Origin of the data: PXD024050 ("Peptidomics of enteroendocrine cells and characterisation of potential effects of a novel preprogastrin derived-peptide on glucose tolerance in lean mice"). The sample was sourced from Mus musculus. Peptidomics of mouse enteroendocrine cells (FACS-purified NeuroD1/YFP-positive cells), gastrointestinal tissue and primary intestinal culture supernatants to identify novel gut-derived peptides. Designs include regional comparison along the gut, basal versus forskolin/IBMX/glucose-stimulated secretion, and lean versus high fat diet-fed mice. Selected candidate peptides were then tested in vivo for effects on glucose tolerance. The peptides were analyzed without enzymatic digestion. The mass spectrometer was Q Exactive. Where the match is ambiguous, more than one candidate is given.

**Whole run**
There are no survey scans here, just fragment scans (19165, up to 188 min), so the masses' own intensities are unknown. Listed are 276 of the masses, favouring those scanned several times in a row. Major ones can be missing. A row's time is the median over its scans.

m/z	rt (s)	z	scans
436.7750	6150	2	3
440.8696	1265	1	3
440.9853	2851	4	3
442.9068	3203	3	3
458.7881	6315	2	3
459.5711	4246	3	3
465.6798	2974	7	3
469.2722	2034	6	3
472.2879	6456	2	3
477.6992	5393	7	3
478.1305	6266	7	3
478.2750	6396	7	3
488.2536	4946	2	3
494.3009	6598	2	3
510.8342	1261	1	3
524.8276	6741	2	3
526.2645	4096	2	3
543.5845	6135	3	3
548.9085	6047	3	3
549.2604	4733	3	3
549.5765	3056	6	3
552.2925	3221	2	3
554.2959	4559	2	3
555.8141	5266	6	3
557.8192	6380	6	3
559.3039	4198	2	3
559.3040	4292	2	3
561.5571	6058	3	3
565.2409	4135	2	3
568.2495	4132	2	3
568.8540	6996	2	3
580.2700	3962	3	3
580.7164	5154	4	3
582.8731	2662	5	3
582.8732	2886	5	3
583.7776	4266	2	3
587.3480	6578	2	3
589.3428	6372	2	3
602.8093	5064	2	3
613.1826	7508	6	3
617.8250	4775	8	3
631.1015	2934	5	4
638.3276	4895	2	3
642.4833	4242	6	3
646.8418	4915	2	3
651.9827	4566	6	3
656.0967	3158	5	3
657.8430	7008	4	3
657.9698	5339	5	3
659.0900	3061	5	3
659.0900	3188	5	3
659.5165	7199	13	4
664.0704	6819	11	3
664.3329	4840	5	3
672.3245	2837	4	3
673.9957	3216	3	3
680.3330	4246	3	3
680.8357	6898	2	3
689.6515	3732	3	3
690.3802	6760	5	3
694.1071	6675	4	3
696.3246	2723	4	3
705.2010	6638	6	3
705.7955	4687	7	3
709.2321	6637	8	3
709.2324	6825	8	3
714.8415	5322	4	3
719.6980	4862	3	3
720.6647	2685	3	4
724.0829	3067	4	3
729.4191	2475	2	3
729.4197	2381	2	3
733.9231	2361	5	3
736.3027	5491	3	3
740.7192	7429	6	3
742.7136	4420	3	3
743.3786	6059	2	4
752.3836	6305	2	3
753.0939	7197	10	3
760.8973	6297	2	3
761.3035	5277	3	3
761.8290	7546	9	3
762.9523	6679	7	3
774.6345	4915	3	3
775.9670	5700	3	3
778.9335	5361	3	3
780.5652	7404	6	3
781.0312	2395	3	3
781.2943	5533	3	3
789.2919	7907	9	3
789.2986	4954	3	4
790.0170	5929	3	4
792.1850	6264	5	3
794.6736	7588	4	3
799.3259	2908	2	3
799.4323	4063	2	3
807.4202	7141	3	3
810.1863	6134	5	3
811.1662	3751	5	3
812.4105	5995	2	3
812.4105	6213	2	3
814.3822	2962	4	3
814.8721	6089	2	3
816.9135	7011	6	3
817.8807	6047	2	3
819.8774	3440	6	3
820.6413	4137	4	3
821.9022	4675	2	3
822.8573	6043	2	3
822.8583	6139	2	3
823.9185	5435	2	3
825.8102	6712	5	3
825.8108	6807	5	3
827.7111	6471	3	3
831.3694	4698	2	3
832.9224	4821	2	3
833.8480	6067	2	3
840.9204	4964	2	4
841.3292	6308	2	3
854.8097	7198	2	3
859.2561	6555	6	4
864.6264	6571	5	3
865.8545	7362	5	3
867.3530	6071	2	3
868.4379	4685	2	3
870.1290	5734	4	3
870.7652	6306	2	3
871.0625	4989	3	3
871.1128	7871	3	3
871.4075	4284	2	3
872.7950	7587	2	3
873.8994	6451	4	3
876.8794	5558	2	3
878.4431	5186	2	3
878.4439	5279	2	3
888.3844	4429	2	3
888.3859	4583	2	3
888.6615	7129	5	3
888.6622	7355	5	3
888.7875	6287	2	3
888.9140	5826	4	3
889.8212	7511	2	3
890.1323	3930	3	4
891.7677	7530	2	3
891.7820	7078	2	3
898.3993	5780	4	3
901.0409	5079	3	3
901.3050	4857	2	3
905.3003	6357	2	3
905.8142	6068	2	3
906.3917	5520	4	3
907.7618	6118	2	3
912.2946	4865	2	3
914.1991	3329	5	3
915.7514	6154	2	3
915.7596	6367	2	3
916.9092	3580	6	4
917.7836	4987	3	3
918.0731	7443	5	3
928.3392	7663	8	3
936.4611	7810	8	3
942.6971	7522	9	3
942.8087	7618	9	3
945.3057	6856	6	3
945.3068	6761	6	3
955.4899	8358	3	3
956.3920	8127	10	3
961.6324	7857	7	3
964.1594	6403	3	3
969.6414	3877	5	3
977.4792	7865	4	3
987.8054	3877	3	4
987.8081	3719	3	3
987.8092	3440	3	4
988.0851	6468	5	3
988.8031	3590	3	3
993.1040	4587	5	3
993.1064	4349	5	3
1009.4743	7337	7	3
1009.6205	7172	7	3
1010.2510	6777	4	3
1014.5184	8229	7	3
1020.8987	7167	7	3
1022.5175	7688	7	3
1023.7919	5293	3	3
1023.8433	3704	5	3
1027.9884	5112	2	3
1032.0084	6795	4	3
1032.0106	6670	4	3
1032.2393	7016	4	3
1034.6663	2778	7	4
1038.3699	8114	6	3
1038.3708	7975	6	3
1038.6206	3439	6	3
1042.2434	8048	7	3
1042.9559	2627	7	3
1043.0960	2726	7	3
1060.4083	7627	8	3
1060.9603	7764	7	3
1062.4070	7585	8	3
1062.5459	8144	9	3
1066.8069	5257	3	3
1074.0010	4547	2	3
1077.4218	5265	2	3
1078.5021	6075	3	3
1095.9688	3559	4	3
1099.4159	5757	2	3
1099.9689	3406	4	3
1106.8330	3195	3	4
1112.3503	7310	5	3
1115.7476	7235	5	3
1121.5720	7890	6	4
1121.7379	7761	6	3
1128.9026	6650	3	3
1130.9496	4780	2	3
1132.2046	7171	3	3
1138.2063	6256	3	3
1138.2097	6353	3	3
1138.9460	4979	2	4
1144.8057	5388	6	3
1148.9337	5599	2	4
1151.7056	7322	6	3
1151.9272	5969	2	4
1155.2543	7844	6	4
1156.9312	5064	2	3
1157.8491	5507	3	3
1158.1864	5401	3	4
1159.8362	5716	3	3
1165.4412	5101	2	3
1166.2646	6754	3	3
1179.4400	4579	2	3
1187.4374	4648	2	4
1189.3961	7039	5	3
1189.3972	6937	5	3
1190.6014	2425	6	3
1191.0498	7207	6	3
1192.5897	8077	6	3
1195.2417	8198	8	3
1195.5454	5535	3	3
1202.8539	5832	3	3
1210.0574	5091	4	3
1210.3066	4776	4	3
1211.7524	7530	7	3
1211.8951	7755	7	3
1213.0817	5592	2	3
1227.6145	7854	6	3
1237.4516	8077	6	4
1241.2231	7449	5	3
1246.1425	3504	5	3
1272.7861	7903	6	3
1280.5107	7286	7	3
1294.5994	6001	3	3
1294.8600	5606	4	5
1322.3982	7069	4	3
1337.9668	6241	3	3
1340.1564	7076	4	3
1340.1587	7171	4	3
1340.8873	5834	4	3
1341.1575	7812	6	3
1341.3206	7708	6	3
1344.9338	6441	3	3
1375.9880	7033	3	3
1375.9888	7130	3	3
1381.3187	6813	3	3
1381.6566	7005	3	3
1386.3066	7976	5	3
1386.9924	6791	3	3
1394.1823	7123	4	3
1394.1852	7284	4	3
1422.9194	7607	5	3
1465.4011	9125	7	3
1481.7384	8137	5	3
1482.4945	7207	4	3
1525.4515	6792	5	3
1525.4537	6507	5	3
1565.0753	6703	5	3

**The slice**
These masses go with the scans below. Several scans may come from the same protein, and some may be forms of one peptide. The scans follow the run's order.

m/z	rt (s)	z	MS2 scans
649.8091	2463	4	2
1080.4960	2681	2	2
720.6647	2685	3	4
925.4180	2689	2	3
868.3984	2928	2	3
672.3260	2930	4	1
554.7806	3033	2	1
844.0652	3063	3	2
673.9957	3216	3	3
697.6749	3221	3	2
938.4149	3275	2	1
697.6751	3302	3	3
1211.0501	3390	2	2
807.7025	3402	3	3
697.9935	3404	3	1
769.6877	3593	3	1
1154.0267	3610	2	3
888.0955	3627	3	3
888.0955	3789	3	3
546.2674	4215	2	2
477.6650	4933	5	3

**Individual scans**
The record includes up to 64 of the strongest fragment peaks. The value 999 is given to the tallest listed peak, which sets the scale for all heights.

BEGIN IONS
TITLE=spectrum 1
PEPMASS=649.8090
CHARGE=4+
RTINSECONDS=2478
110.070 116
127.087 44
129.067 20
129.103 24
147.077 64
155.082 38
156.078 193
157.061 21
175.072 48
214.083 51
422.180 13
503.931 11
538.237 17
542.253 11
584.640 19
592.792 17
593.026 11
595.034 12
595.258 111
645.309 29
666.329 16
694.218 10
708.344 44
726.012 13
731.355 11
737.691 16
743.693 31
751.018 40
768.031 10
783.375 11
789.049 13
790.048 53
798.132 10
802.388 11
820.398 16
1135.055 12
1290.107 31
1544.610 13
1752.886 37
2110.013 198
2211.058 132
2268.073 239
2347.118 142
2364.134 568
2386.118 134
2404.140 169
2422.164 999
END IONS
Peak labels:
* 156.078 = y1
* 538.237 = y5
* 595.258 = y6
* 708.344 = y7
* 503.931 = y13^3+
* 584.640 = y15^3+
* 2110.013 = y18
* 2211.058 = y19
* 737.691 = y19^3+
* 2268.073 = y20
* 789.049 = y21^3+
* 2422.164 = y22
* 175.072 = b2
* 2347.118 = y21-H2O
* 2404.140 = y22-H2O
* 157.061 = b2-H2O
* 214.083 = b3-H2O
* 147.077 = a2
* 645.309 = parent-H2O^4+
* 127.087 = internal-GP-CO
* 155.082 = internal-GP
* 110.070 = imm(H)
Sequence: SSGPGTNEDLEQRQFNKLGSASHH
P(correct): 0.90
Next best: nothing close

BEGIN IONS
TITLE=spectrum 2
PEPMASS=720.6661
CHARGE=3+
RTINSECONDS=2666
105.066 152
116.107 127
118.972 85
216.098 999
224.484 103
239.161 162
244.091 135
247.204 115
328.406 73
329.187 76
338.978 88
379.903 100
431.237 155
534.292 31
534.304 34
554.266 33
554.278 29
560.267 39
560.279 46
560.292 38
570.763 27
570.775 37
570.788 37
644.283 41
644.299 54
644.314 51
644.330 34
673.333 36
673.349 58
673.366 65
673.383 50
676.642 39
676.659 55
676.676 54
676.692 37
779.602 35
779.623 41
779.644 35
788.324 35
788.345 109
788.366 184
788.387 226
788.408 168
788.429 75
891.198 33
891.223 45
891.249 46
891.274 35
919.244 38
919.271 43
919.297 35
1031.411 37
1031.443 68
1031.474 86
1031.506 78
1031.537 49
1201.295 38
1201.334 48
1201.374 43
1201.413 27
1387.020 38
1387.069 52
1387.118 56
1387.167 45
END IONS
Peak labels:
* 431.237 = y3
* 560.279 = y4
* 673.366 = y5
* 788.387 = y6
* 1031.474 = y8
* 216.098 = b2
* 329.187 = b3
* 554.266 = b5-H2O
Sequence: SQLQDASSGPGTNEDLEQRQ
P(correct): 0.90
Next best: nothing close

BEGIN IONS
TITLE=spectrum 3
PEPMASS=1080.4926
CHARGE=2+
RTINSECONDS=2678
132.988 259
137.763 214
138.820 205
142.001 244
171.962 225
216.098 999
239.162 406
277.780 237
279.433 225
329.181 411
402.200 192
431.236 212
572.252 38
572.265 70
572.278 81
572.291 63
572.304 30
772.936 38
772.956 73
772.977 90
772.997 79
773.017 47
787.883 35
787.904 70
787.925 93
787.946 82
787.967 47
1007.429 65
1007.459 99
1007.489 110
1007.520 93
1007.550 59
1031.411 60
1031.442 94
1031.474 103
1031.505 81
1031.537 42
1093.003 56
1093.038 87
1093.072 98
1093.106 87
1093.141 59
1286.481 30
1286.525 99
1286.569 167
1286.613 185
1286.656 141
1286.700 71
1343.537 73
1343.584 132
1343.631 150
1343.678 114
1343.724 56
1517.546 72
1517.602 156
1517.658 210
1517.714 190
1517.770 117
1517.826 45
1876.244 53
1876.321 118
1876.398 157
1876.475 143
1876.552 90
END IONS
The same neutral mass as scan 2, at another charge and at about the same time. Shared peaks include that scan's b2, b3, y3 and y8.
Peak labels:
* 431.236 = y3
* 1031.474 = y8
* 1286.613 = y11
* 1343.631 = y12
* 216.098 = b2
* 329.181 = b3
* 572.265 = b5
* 1007.459 = b19^2+
Sequence: SQLQDASSGPGTNEDLEQRQ
P(correct): 0.90
Next best: nothing close

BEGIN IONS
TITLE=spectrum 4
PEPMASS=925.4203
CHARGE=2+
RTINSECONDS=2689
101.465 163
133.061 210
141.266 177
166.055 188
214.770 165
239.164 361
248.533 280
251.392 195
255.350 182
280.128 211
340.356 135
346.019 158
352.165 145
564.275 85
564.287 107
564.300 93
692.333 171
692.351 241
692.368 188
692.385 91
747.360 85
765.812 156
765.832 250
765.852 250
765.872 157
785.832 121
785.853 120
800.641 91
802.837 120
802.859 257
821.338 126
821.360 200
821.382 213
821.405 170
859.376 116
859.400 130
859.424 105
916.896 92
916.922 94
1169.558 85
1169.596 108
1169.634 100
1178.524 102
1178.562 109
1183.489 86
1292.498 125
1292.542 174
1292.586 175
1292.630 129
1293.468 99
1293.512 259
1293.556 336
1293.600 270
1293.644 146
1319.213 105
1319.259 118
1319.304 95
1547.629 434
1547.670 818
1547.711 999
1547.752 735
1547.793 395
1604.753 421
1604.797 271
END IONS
Peak labels:
* 133.061 = y1
* 280.128 = y2
* 564.287 = y4
* 692.351 = y5
* 821.382 = y6
* 1178.562 = y9
* 1292.586 = y10
* 1547.711 = y13
* 1604.753 = y14
* 802.859 = y14^2+
* 785.853 = b15^2+
* 859.400 = b16^2+
* 765.852 = y13-NH3^2+
* 916.896 = parent-NH3^2+
Sequence: ASSGPGTNEDLEQRQFN
P(correct): 0.99
Next best: nothing close

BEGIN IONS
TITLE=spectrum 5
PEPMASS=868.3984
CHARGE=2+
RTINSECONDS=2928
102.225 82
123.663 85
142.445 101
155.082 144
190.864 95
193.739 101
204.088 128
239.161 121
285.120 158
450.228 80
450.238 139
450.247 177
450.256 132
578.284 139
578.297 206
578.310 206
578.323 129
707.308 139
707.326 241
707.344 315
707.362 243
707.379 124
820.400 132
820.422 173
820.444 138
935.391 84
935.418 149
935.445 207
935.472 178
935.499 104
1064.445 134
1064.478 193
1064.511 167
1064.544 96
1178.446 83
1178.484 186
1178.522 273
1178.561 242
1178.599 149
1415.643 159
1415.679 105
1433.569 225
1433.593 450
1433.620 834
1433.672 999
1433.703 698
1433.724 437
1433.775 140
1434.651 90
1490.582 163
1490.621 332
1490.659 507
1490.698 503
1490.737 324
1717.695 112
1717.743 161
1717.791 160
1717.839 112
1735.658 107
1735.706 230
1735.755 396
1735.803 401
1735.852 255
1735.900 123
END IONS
Relative to scan 4, this peptide measures about 114.04 Da lighter. Moved by the same mass: that scan's y4 to 450.247 (y3 here), y5 to 578.310 (y4 here), y6 to 707.344 (y5 here), y9 to 1064.511 (y8 here), y10 to 1178.561 (y9 here).
Peak labels:
* 450.247 = y3
* 578.310 = y4
* 707.344 = y5
* 820.422 = y6
* 935.445 = y7
* 1064.511 = y8
* 1178.561 = y9
* 1433.672 = y12
* 1490.698 = y13
* 1415.643 = y12-H2O
* 285.120 = b4-H2O
* 1735.803 = parent
Sequence: ASSGPGTNEDLEQRQF
P(correct): 0.99
Next best: nothing close

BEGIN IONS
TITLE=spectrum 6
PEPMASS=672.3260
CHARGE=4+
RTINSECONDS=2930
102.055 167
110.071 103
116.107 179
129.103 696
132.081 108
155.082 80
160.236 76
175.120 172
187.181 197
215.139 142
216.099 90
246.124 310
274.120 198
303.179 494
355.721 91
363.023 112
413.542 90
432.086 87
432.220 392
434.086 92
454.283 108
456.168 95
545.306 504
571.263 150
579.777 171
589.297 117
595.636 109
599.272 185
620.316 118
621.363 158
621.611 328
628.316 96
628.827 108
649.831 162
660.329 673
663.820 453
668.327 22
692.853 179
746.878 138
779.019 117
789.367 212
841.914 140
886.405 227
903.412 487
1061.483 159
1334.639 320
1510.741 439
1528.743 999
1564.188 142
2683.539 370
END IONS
Peak labels:
* 175.120 = y1
* 303.179 = y2
* 432.220 = y3
* 545.306 = y4
* 660.329 = y5
* 789.367 = y6
* 903.412 = y7
* 1061.483 = y9
* 579.777 = y10^2+
* 274.120 = b2
* 692.853 = b12^2+
* 1528.743 = b14
* 841.914 = b16^2+
* 886.405 = y7-NH3
* 571.263 = y10-NH3^2+
* 599.272 = y11-H2O^2+
* 1510.741 = b14-H2O
* 246.124 = a2
* 155.082 = internal-GP
* 216.099 = internal-SQ
* 102.055 = imm(E)
Sequence: SWKPRSQLQDASSGPGTNEDLEQR
P(correct): 0.99
Next best: nothing close

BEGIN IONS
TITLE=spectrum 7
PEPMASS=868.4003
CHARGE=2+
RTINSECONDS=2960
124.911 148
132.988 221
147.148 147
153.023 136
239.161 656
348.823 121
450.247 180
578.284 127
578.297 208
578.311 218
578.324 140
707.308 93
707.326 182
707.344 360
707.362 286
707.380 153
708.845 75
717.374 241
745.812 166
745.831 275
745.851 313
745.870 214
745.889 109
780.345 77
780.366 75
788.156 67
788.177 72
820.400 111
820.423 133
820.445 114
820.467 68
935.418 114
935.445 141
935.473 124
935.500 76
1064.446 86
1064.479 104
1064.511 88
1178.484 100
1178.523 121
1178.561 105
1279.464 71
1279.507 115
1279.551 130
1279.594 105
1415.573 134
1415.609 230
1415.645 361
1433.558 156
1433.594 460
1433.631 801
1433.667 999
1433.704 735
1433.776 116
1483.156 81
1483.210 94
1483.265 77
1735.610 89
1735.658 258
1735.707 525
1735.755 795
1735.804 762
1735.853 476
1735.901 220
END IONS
Same precursor as scan 5. The peaks in common include scan 5's y3, y4, y5, y6, y7, y8, y9 and y12.
Peak labels:
* 450.247 = y3
* 578.311 = y4
* 707.344 = y5
* 820.423 = y6
* 935.445 = y7
* 1064.511 = y8
* 1178.561 = y9
* 1279.594 = y10
* 1433.667 = y12
* 745.851 = y13^2+
* 1415.645 = y12-H2O
* 780.366 = y14-H2O^2+
Sequence: ASSGPGTNEDLEQRQF
P(correct): 0.99
Next best: nothing close

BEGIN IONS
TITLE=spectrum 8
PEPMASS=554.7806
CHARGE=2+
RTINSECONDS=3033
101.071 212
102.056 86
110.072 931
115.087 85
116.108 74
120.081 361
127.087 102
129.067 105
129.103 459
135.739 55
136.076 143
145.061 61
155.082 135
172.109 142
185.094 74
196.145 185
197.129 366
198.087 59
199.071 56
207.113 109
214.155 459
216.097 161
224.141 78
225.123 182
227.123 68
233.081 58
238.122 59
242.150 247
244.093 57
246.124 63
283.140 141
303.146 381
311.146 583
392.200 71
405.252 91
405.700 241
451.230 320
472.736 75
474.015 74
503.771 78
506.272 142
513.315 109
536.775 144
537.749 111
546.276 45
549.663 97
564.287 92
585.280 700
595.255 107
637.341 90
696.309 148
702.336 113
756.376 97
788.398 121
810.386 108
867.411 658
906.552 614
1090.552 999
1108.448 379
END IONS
Peak labels:
* 303.146 = y2
* 585.280 = y5
* 810.386 = y7
* 405.700 = y7^2+
* 867.411 = y8
* 242.150 = b2
* 696.309 = y6-NH3
* 224.141 = b2-H2O
* 225.123 = b2-NH3
* 506.272 = b5-H2O
* 101.071 = a1
* 214.155 = a2
* 127.087 = internal-GP-CO
* 155.082 = internal-GP
* 283.140 = internal-GPQ
* 110.072 = imm(H)
* 120.081 = imm(F)
Sequence: QLGPQGPQHF
P(correct): 0.90
Next best: nothing close

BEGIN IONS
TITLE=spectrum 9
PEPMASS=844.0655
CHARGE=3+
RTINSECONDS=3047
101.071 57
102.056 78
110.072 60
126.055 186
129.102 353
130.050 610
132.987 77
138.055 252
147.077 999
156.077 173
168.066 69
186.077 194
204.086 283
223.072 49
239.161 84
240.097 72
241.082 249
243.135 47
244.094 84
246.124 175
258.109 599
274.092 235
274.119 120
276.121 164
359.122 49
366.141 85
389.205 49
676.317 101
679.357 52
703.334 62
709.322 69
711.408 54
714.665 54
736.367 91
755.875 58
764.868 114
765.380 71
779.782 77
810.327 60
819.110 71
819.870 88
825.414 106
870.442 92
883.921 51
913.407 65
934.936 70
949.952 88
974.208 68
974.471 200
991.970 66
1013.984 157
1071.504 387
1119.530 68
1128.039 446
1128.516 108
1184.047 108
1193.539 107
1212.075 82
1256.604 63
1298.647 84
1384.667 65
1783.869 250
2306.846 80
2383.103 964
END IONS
Against scan 6, the neutral mass is about 156.10 Da lighter. Recurring here: that scan's b2. Shifted by that mass: scan 6's y2 to 147.077 (y1 here), y3 to 276.121 (y2 here), y4 to 389.205 (y3 here).
Peak labels:
* 147.077 = y1
* 276.121 = y2
* 389.205 = y3
* 274.119 = b2
* 870.442 = b7
* 736.367 = b13^2+
* 764.868 = b14^2+
* 1783.869 = b17
* 1013.984 = b19^2+
* 1071.504 = b20^2+
* 1128.039 = b21^2+
* 130.050 = y1-NH3
* 258.109 = y2-H2O
* 755.875 = b14-H2O^2+
* 883.921 = b17-NH3^2+
* 1119.530 = b21-NH3^2+
* 1184.047 = b22-NH3^2+
* 246.124 = a2
* 243.135 = internal-LE
* 244.094 = internal-QD
* 359.122 = internal-NED
* 101.071 = imm(Q)
* 102.056 = imm(E)
Sequence: SWKPRSQLQDASSGPGTNEDLEQ
P(correct): 0.90
Next best: nothing close

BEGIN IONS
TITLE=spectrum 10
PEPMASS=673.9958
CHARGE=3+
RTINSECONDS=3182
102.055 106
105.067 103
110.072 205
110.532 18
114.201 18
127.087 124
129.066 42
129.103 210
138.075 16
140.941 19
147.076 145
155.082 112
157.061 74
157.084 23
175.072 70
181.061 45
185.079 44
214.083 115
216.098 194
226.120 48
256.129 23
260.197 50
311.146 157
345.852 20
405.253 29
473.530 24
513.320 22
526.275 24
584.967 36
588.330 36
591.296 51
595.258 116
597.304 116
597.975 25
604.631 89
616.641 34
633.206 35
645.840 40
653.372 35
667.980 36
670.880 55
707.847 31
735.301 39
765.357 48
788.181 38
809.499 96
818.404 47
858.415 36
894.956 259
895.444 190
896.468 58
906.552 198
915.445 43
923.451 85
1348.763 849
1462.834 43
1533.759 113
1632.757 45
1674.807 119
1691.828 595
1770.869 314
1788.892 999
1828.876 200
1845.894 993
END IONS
Against scan 1, the neutral mass is about 576.24 Da lighter. Recurring here: that scan's b2. Moved by the same mass: that scan's y18 to 1533.759 (y12 here), y20 to 1691.828 (y14 here), y22 to 1845.894 (y16 here).
Peak labels:
* 260.197 = y2
* 588.330 = y9^2+
* 645.840 = y10^2+
* 1533.759 = y12
* 1691.828 = y14
* 1788.892 = y15
* 894.956 = y15^2+
* 1845.894 = y16
* 923.451 = y16^2+
* 175.072 = b2
* 1674.807 = y14-NH3
* 1770.869 = y15-H2O
* 1828.876 = y16-NH3
* 157.061 = b2-H2O
* 214.083 = b3-H2O
* 147.076 = a2
* 667.980 = parent-H2O^3+
* 127.087 = internal-GP-CO
* 155.082 = internal-GP
* 216.098 = internal-TN
* 256.129 = internal-PGT
* 102.055 = imm(E)
Sequence: SSGPGTNEDLEQRQFNKL
P(correct): 0.90
Next best: nothing close

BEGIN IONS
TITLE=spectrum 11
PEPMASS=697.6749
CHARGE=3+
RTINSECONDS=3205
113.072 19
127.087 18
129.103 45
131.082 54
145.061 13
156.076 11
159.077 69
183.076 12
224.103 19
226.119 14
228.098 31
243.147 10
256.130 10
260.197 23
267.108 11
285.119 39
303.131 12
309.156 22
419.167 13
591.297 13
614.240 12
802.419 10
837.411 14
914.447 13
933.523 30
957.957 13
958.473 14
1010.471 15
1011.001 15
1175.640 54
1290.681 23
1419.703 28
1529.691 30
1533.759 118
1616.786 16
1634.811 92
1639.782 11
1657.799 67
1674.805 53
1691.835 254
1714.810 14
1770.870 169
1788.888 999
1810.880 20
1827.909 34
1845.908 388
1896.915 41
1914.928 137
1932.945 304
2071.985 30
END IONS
Against scan 10, the neutral mass is about 71.04 Da heavier. Recurring here: that scan's y2, y12, y14, y15 and y16.
Peak labels:
* 260.197 = y2
* 933.523 = y7
* 1175.640 = y9
* 1290.681 = y10
* 1533.759 = y12
* 1634.811 = y13
* 1691.835 = y14
* 1788.888 = y15
* 1845.908 = y16
* 1932.945 = y17
* 159.077 = b2
* 303.131 = b4
* 1616.786 = y13-H2O
* 1674.805 = y14-NH3
* 837.411 = y14-H2O^2+
* 1770.870 = y15-H2O
* 1827.909 = y16-H2O
* 914.447 = y16-H2O^2+
* 1914.928 = y17-H2O
* 957.957 = y17-H2O^2+
* 958.473 = y17-NH3^2+
* 228.098 = b3-H2O
* 285.119 = b4-H2O
* 131.082 = a2
* 145.061 = internal-SG
* 243.147 = internal-NK
* 256.130 = internal-PGT
* 614.240 = internal-PGTNED
Sequence: ASSGPGTNEDLEQRQFNKL
P(correct): 0.99
Next best: nothing close

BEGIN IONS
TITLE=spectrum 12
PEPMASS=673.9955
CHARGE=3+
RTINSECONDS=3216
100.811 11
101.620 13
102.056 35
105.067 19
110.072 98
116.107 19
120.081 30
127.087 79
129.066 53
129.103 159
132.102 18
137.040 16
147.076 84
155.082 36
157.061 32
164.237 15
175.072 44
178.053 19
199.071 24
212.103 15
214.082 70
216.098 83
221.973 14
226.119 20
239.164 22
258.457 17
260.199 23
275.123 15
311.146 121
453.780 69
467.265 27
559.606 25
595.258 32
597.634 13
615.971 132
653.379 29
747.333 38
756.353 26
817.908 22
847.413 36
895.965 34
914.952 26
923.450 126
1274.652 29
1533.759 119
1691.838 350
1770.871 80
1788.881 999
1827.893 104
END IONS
Same precursor as scan 10. Recurring here: that scan's b2, y2, y12, y14, y15 and y16^2+.
Peak labels:
* 132.102 = y1
* 260.199 = y2
* 467.265 = y7^2+
* 1533.759 = y12
* 817.908 = y13^2+
* 1691.838 = y14
* 1788.881 = y15
* 923.450 = y16^2+
* 615.971 = y16^3+
* 175.072 = b2
* 1770.871 = y15-H2O
* 1827.893 = y16-H2O
* 914.952 = y16-NH3^2+
* 157.061 = b2-H2O
* 214.082 = b3-H2O
* 147.076 = a2
* 127.087 = internal-GP-CO
* 155.082 = internal-GP
* 212.103 = internal-GPG
* 216.098 = internal-TN
* 102.056 = imm(E)
* 120.081 = imm(F)
Sequence: SSGPGTNEDLEQRQFNKL
P(correct): 0.90
Next best: nothing close

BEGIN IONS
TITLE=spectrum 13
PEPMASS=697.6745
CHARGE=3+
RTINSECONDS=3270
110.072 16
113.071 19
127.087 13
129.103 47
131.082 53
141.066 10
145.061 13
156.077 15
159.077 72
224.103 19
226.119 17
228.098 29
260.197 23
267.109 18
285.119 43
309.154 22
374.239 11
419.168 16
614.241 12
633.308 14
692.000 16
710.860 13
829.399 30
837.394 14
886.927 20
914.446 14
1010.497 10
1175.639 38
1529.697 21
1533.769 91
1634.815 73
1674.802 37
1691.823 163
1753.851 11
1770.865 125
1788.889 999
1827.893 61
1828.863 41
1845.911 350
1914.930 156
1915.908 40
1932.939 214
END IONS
Same precursor as scan 11. Recurring here: that scan's b2, y2, y12, y13, y14, y15, y16 and y17.
Peak labels:
* 260.197 = y2
* 374.239 = y3
* 1533.769 = y12
* 1634.815 = y13
* 1691.823 = y14
* 1788.889 = y15
* 1845.911 = y16
* 1932.939 = y17
* 1010.497 = y18^2+
* 159.077 = b2
* 1674.802 = y14-NH3
* 1770.865 = y15-H2O
* 1827.893 = y16-H2O
* 914.446 = y16-H2O^2+
* 1914.930 = y17-H2O
* 1915.908 = y17-NH3
* 141.066 = b2-H2O
* 228.098 = b3-H2O
* 285.119 = b4-H2O
* 131.082 = a2
* 692.000 = parent-NH3^3+
* 145.061 = internal-SG
* 614.241 = internal-PGTNED
Sequence: ASSGPGTNEDLEQRQFNKL
P(correct): 0.99
Next best: nothing close

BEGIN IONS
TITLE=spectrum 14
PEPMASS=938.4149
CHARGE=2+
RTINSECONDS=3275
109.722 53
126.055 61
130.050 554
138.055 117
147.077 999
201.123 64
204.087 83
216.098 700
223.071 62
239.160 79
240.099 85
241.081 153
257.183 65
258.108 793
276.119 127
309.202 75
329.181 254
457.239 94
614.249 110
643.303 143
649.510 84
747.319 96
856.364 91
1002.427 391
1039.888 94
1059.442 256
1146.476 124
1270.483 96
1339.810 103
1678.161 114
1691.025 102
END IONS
Relative to scan 3, the neutral mass is about 284.16 Da lighter. The peaks in common include scan 3's b2 and b3. Shifted by that mass: scan 3's y3 to 147.077 (y1 here), y8 to 747.319 (y6 here).
Peak labels:
* 147.077 = y1
* 276.119 = y2
* 747.319 = y6
* 1002.427 = y9
* 1059.442 = y10
* 1146.476 = y11
* 216.098 = b2
* 329.181 = b3
* 457.239 = b4
* 643.303 = b6
* 130.050 = y1-NH3
* 258.108 = y2-H2O
* 856.364 = b9-H2O
Sequence: SQLQDASSGPGTNEDLEQ
P(correct): 0.99
Next best: nothing close

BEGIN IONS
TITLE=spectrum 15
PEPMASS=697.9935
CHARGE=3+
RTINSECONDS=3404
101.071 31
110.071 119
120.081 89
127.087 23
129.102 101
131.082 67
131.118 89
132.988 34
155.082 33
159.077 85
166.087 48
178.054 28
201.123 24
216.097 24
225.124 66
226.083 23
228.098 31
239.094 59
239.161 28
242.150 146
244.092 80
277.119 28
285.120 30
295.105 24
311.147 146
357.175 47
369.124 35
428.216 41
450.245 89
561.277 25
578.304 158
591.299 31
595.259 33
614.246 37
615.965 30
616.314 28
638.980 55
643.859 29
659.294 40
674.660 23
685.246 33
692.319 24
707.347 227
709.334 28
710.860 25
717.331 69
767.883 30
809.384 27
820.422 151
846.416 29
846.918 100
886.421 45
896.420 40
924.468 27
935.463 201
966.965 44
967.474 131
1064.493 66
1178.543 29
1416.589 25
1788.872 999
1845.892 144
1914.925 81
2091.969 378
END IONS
Relative to scan 7, this peptide measures about 356.17 Da heavier. Recurring here: scan 7's y3, y4, y5, y6, y7, y8 and y9.
Peak labels:
* 166.087 = y1
* 450.245 = y3
* 578.304 = y4
* 707.347 = y5
* 820.422 = y6
* 935.463 = y7
* 1064.493 = y8
* 1178.543 = y9
* 717.331 = y12^2+
* 242.150 = b2
* 357.175 = b3
* 428.216 = b4
* 659.294 = b7
* 277.119 = y2-NH3
* 561.277 = y4-NH3
* 225.124 = b2-NH3
* 896.420 = b10-H2O
* 692.319 = parent-NH3^3+
* 2091.969 = parent
* 614.246 = internal-PGTNED
* 101.071 = imm(Q)
* 120.081 = imm(F)
Sequence: LQDASSGPGTNEDLEQRQF
P(correct): 0.99
Next best: nothing close

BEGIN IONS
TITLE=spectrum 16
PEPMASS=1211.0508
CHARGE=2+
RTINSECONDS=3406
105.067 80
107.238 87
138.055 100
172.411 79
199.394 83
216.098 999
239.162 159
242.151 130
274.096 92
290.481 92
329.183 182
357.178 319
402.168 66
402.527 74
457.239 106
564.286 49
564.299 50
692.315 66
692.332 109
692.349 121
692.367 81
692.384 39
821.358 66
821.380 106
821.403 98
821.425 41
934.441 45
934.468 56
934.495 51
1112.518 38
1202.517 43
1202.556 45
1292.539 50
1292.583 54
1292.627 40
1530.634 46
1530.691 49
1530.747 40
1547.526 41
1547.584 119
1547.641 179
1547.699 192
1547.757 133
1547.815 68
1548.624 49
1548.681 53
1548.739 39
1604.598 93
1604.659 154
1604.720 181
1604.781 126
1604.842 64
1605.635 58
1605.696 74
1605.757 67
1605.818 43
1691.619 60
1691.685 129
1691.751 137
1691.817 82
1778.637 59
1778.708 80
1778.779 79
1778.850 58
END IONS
Relative to scan 2, this peptide measures about 261.11 Da heavier. Recurring here: scan 2's b2 and b3. Moved by the same mass: that scan's y3 to 692.349 (y5 here), y4 to 821.380 (y6 here), y5 to 934.468 (y7 here), y8 to 1292.583 (y10 here).
Peak labels:
* 564.286 = y4
* 692.349 = y5
* 821.380 = y6
* 934.468 = y7
* 1292.583 = y10
* 1547.699 = y13
* 1604.720 = y14
* 1691.751 = y15
* 1778.779 = y16
* 216.098 = b2
* 329.183 = b3
* 457.239 = b4
* 1530.691 = y13-NH3
* 1202.517 = parent-NH3^2+
* 357.178 = internal-LQD
Sequence: SQLQDASSGPGTNEDLEQRQFN
P(correct): 0.99
Next best: nothing close

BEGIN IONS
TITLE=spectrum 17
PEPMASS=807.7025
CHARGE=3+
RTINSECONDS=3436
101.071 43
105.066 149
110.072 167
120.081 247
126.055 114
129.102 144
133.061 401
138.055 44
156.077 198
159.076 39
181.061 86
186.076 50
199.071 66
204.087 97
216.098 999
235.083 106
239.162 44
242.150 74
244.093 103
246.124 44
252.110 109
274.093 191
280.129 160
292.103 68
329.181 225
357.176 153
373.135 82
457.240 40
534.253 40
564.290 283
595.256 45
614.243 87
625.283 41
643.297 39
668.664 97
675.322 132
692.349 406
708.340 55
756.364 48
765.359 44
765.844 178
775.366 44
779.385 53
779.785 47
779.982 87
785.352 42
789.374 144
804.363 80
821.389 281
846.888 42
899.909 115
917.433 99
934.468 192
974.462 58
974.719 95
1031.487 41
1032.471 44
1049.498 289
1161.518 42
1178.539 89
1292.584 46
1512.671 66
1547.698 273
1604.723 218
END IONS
Same neutral mass as scan 16, in a different charge state and at about the same time. Recurring here: scan 16's b4, y4, y5, y6, y7, y10, y13 and y14.
Peak labels:
* 133.061 = y1
* 280.129 = y2
* 564.290 = y4
* 692.349 = y5
* 821.389 = y6
* 934.468 = y7
* 1049.498 = y8
* 1178.539 = y9
* 1292.584 = y10
* 1547.698 = y13
* 1604.723 = y14
* 216.098 = b2
* 329.181 = b3
* 457.240 = b4
* 643.297 = b6
* 675.322 = y5-NH3
* 804.363 = y6-NH3
* 917.433 = y7-NH3
* 1031.487 = y8-H2O
* 1032.471 = y8-NH3
* 1161.518 = y9-NH3
* 765.359 = y13-H2O^2+
* 765.844 = y13-NH3^2+
* 199.071 = b2-NH3
* 625.283 = b6-H2O
* 159.076 = internal-AS
* 242.150 = internal-QL
* 244.093 = internal-QD
* 357.176 = internal-LQD
* 614.243 = internal-PGTNED
* 101.071 = imm(Q)
* 120.081 = imm(F)
Sequence: SQLQDASSGPGTNEDLEQRQFN
P(correct): 0.99
Next best: nothing close

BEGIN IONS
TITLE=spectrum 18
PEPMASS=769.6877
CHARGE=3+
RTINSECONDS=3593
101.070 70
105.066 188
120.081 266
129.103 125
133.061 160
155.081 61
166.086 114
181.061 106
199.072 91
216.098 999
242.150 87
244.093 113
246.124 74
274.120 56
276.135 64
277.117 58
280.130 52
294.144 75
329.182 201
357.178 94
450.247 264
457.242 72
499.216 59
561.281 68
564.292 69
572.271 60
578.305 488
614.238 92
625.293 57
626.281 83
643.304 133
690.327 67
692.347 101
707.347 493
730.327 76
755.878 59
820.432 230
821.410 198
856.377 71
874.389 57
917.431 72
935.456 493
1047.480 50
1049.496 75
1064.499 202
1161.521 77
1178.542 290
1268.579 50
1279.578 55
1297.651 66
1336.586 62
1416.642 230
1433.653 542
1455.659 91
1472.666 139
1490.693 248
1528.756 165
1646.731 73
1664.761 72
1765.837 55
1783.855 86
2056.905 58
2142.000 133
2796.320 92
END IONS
Compared with scan 17, the neutral mass is about 114.04 Da lighter. Shared peaks include that scan's b2, b3, b4 and b6. Shifted by that mass: scan 17's y2 to 166.086 (y1 here), y4 to 450.247 (y3 here), y5 to 578.305 (y4 here), y6 to 707.347 (y5 here), y7 to 820.432 (y6 here).
Peak labels:
* 166.086 = y1
* 294.144 = y2
* 450.247 = y3
* 578.305 = y4
* 707.347 = y5
* 820.432 = y6
* 935.456 = y7
* 1064.499 = y8
* 1178.542 = y9
* 1279.578 = y10
* 1433.653 = y12
* 1490.693 = y13
* 1664.761 = y15
* 216.098 = b2
* 329.182 = b3
* 457.242 = b4
* 572.271 = b5
* 643.304 = b6
* 874.389 = b9
* 276.135 = y2-H2O
* 277.117 = y2-NH3
* 561.281 = y4-NH3
* 690.327 = y5-NH3
* 1047.480 = y8-NH3
* 1161.521 = y9-NH3
* 1416.642 = y12-NH3
* 1472.666 = y13-H2O
* 1646.731 = y15-H2O
* 199.072 = b2-NH3
* 625.293 = b6-H2O
* 626.281 = b6-NH3
* 856.377 = b9-H2O
* 155.081 = internal-GP
* 242.150 = internal-QL
* 244.093 = internal-QD
* 357.178 = internal-LQD
* 499.216 = internal-PGTNE
* 614.238 = internal-PGTNED
* 101.070 = imm(Q)
* 120.081 = imm(F)
Sequence: SQLQDASSGPGTNEDLEQRQF
P(correct): 0.99
Next best: nothing close

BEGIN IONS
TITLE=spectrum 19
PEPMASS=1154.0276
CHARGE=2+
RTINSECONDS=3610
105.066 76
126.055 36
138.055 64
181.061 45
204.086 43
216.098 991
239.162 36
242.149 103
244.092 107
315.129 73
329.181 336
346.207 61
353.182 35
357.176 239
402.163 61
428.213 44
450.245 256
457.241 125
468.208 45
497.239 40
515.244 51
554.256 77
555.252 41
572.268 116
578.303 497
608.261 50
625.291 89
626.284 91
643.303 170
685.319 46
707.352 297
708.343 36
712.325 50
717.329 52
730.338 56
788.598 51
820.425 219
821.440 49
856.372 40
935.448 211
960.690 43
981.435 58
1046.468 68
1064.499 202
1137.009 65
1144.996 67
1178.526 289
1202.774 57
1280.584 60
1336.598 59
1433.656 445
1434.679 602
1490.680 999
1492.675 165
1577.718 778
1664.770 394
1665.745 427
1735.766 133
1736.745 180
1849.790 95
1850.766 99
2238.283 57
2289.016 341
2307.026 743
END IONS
Same neutral mass as scan 18, at another charge and at about the same time. Shared peaks include scan 18's y5, y6, y7, y8, y9, y12, y13 and y15.
Peak labels:
* 450.245 = y3
* 578.303 = y4
* 707.352 = y5
* 820.425 = y6
* 935.448 = y7
* 1064.499 = y8
* 1178.526 = y9
* 1336.598 = y11
* 1433.656 = y12
* 717.329 = y12^2+
* 1490.680 = y13
* 1577.718 = y14
* 1664.770 = y15
* 1735.766 = y16
* 1046.468 = y19^2+
* 216.098 = b2
* 329.181 = b3
* 457.241 = b4
* 572.268 = b5
* 643.303 = b6
* 730.338 = b7
* 708.343 = y12-H2O^2+
* 981.435 = y18-NH3^2+
* 554.256 = b5-H2O
* 555.252 = b5-NH3
* 625.291 = b6-H2O
* 626.284 = b6-NH3
* 712.325 = b7-H2O
* 856.372 = b9-H2O
* 242.149 = internal-QL
* 244.092 = internal-QD
* 315.129 = internal-QDA
* 357.176 = internal-LQD
* 402.163 = internal-QDAS
* 428.213 = internal-LQDA
Sequence: SQLQDASSGPGTNEDLEQRQF
P(correct): 0.99
Next best: nothing close

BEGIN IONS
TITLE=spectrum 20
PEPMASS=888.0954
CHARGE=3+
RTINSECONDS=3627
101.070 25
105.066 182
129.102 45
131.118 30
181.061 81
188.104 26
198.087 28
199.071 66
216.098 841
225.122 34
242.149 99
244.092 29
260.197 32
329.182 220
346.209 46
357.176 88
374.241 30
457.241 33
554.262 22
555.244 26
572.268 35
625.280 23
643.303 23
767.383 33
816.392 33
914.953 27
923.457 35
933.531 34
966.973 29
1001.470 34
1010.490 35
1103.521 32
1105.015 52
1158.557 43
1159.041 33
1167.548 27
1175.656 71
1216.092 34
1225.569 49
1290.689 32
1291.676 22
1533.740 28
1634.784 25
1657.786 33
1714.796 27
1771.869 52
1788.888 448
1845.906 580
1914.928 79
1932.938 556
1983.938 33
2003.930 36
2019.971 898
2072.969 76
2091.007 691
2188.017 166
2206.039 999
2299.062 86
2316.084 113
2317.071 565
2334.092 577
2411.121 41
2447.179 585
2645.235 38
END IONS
Against scan 16, the neutral mass is about 241.18 Da heavier. Recurring here: scan 16's b2, b3 and b4. Moved by the same mass: scan 16's y5 to 933.531 (y7 here), y7 to 1175.656 (y9 here), y13 to 1788.888 (y15 here), y14 to 1845.906 (y16 here), y15 to 1932.938 (y17 here).
Peak labels:
* 260.197 = y2
* 374.241 = y3
* 933.531 = y7
* 1175.656 = y9
* 1290.689 = y10
* 767.383 = y12^2+
* 1788.888 = y15
* 1845.906 = y16
* 923.457 = y16^2+
* 1932.938 = y17
* 966.973 = y17^2+
* 2019.971 = y18
* 1010.490 = y18^2+
* 2091.007 = y19
* 2206.039 = y20
* 1103.521 = y20^2+
* 2334.092 = y21
* 1167.548 = y21^2+
* 2447.179 = y22
* 816.392 = y22^3+
* 216.098 = b2
* 329.182 = b3
* 457.241 = b4
* 572.268 = b5
* 643.303 = b6
* 1771.869 = y15-NH3
* 914.953 = y16-NH3^2+
* 1914.928 = y17-H2O
* 2188.017 = y20-H2O
* 2316.084 = y21-H2O
* 2317.071 = y21-NH3
* 1159.041 = y21-NH3^2+
* 198.087 = b2-H2O
* 199.071 = b2-NH3
* 554.262 = b5-H2O
* 555.244 = b5-NH3
* 188.104 = a2
* 242.149 = internal-QL
* 244.092 = internal-QD
* 357.176 = internal-LQD
* 101.070 = imm(Q)
Sequence: SQLQDASSGPGTNEDLEQRQFNKL
P(correct): 0.99
Next best: nothing close

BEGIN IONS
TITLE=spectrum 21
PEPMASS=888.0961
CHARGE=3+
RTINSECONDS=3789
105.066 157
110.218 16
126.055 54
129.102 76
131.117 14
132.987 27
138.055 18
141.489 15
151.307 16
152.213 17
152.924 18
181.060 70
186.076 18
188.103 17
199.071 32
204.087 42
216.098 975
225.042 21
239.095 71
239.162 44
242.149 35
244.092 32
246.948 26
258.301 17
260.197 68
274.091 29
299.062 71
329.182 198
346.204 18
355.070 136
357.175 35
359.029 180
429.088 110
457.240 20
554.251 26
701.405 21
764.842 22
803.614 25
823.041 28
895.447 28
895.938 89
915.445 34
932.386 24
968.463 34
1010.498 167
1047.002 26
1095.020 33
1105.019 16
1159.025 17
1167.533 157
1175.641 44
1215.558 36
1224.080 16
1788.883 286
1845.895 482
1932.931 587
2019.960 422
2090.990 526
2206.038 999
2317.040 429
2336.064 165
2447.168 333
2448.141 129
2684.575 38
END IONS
Same precursor as scan 20, but 3 min later. The peaks in common include that scan's y16, y17, y18, y18^2+, y19, y20, y21^2+ and y22.
Peak labels:
* 260.197 = y2
* 1175.641 = y9
* 1788.883 = y15
* 1845.895 = y16
* 1932.931 = y17
* 2019.960 = y18
* 1010.498 = y18^2+
* 2090.990 = y19
* 2206.038 = y20
* 1167.533 = y21^2+
* 2447.168 = y22
* 1224.080 = y22^2+
* 216.098 = b2
* 329.182 = b3
* 457.240 = b4
* 1095.020 = y20-NH3^2+
* 2317.040 = y21-NH3
* 1159.025 = y21-NH3^2+
* 1215.558 = y22-NH3^2+
* 199.071 = b2-NH3
* 554.251 = b5-H2O
* 188.103 = a2
* 242.149 = internal-QL
* 244.092 = internal-QD
* 357.175 = internal-LQD
Sequence: SQLQDASSGPGTNEDLEQRQFNKL
P(correct): 0.90
Next best: nothing close

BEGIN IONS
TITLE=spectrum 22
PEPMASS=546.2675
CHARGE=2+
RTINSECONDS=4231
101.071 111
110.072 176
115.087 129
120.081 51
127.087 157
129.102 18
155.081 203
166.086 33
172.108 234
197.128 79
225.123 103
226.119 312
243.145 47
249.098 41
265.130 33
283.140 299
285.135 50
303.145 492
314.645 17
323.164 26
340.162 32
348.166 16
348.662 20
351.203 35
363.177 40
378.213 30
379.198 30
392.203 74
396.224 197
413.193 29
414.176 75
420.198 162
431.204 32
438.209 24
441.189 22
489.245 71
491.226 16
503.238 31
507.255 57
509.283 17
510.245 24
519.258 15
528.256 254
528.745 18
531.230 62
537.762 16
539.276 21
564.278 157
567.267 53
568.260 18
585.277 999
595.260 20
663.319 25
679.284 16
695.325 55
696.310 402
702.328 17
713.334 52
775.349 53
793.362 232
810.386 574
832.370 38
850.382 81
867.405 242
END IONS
Compared with scan 8, this peptide measures about 17.03 Da lighter. Recurring here: scan 8's y2, y5, y7 and y8. Shifted by that mass: scan 8's b2 to 225.123.
Peak labels:
* 166.086 = y1
* 303.145 = y2
* 431.204 = y3
* 528.256 = y4
* 585.277 = y5
* 713.334 = y6
* 810.386 = y7
* 867.405 = y8
* 225.123 = b2
* 379.198 = b4
* 507.255 = b5
* 564.278 = b6
* 285.135 = y2-H2O
* 413.193 = y3-H2O
* 414.176 = y3-NH3
* 510.245 = y4-H2O
* 696.310 = y6-NH3
* 348.662 = y6-NH3^2+
* 793.362 = y7-NH3
* 850.382 = y8-NH3
* 489.245 = b5-H2O
* 197.128 = a2
* 351.203 = a4
* 127.087 = internal-GP-CO
* 155.081 = internal-GP
* 226.119 = internal-PQ
* 283.140 = internal-GPQ
* 340.162 = internal-GPQG
* 363.177 = internal-PQH
* 396.224 = internal-LGPQ
* 420.198 = internal-GPQH
* 101.071 = imm(Q)
* 110.072 = imm(H)
* 120.081 = imm(F)
Sequence: [-17.0265]-QLGPQGPQHF
P(correct): 0.99
Next best: nothing close

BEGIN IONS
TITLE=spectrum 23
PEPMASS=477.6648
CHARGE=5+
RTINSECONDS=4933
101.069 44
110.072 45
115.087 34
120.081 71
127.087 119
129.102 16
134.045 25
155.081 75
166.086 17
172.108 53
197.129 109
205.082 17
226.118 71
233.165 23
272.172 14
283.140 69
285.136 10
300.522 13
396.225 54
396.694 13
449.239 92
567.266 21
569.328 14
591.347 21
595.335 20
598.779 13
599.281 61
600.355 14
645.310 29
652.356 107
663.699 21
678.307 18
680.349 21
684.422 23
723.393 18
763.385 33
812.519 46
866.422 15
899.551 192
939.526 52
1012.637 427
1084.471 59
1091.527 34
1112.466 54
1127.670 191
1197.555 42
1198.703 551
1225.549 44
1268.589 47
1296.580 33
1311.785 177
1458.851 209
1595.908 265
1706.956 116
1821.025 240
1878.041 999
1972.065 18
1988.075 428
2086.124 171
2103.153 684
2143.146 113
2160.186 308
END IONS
Against scan 22, the neutral mass is about 1292.77 Da heavier. Moved by the same mass: that scan's y1 to 1458.851 (y12 here), y2 to 1595.908 (y13 here), y4 to 1821.025 (y15 here), y5 to 1878.041 (y16 here), y7 to 2103.153 (y18 here).
Peak labels:
* 272.172 = y2
* 684.422 = y5
* 812.519 = y6
* 899.551 = y7
* 300.522 = y7^3+
* 1012.637 = y8
* 1127.670 = y9
* 1198.703 = y10
* 1311.785 = y11
* 1458.851 = y12
* 1595.908 = y13
* 1821.025 = y15
* 1878.041 = y16
* 939.526 = y16^2+
* 2103.153 = y18
* 2160.186 = y19
* 1706.956 = y14-NH3
* 1988.075 = y17-H2O
* 2086.124 = y18-NH3
* 2143.146 = y19-NH3
* 197.129 = a2
* 127.087 = internal-GP-CO
* 155.081 = internal-GP
* 226.118 = internal-PQ
* 283.140 = internal-GPQ
* 285.136 = internal-HF
* 396.225 = internal-LGPQ
* 645.310 = internal-PQGPQH
* 101.069 = imm(Q)
* 110.072 = imm(H)
* 120.081 = imm(F)
Sequence: [-17.0265]-QLGPQGPQHFIADLSKKQRPR
P(correct): 0.99
Next best: nothing close

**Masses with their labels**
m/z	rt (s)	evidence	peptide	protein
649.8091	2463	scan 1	SSGPGTNEDLEQRQFNKLGSASHH	Gast
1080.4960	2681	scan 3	SQLQDASSGPGTNEDLEQRQ	Gast
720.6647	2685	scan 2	SQLQDASSGPGTNEDLEQRQ	Gast
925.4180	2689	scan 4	ASSGPGTNEDLEQRQFN	Gast
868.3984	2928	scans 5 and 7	ASSGPGTNEDLEQRQF	Gast
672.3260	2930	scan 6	SWKPRSQLQDASSGPGTNEDLEQR	Gast
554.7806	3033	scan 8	QLGPQGPQHF	Gast
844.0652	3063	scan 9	SWKPRSQLQDASSGPGTNEDLEQ	Gast
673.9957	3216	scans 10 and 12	SSGPGTNEDLEQRQFNKL	Gast
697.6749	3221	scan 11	ASSGPGTNEDLEQRQFNKL	Gast
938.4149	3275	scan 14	SQLQDASSGPGTNEDLEQ	Gast
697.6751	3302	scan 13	ASSGPGTNEDLEQRQFNKL	Gast
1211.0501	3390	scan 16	SQLQDASSGPGTNEDLEQRQFN	Gast
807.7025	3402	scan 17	SQLQDASSGPGTNEDLEQRQFN	Gast
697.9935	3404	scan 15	LQDASSGPGTNEDLEQRQF	Gast
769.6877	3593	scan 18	SQLQDASSGPGTNEDLEQRQF	Gast
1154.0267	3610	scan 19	SQLQDASSGPGTNEDLEQRQF	Gast
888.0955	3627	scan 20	SQLQDASSGPGTNEDLEQRQFNKL	Gast
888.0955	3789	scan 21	SQLQDASSGPGTNEDLEQRQFNKL	Gast
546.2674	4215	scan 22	[-17.0265]-QLGPQGPQHF	Gast
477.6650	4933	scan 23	[-17.0265]-QLGPQGPQHFIADLSKKQRPR	Gast

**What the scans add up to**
- Scans 1, 2, 3, 4, 5, 6, 7, 8, 9, 10, 11, 12, 13, 14, 15, 16, 17, 18, 19, 20, 21, 22 and 23: 15 peptides of Gastrin (Gast, P48757). These scans cover residues 22-56 and 59-79 of its 101 residues.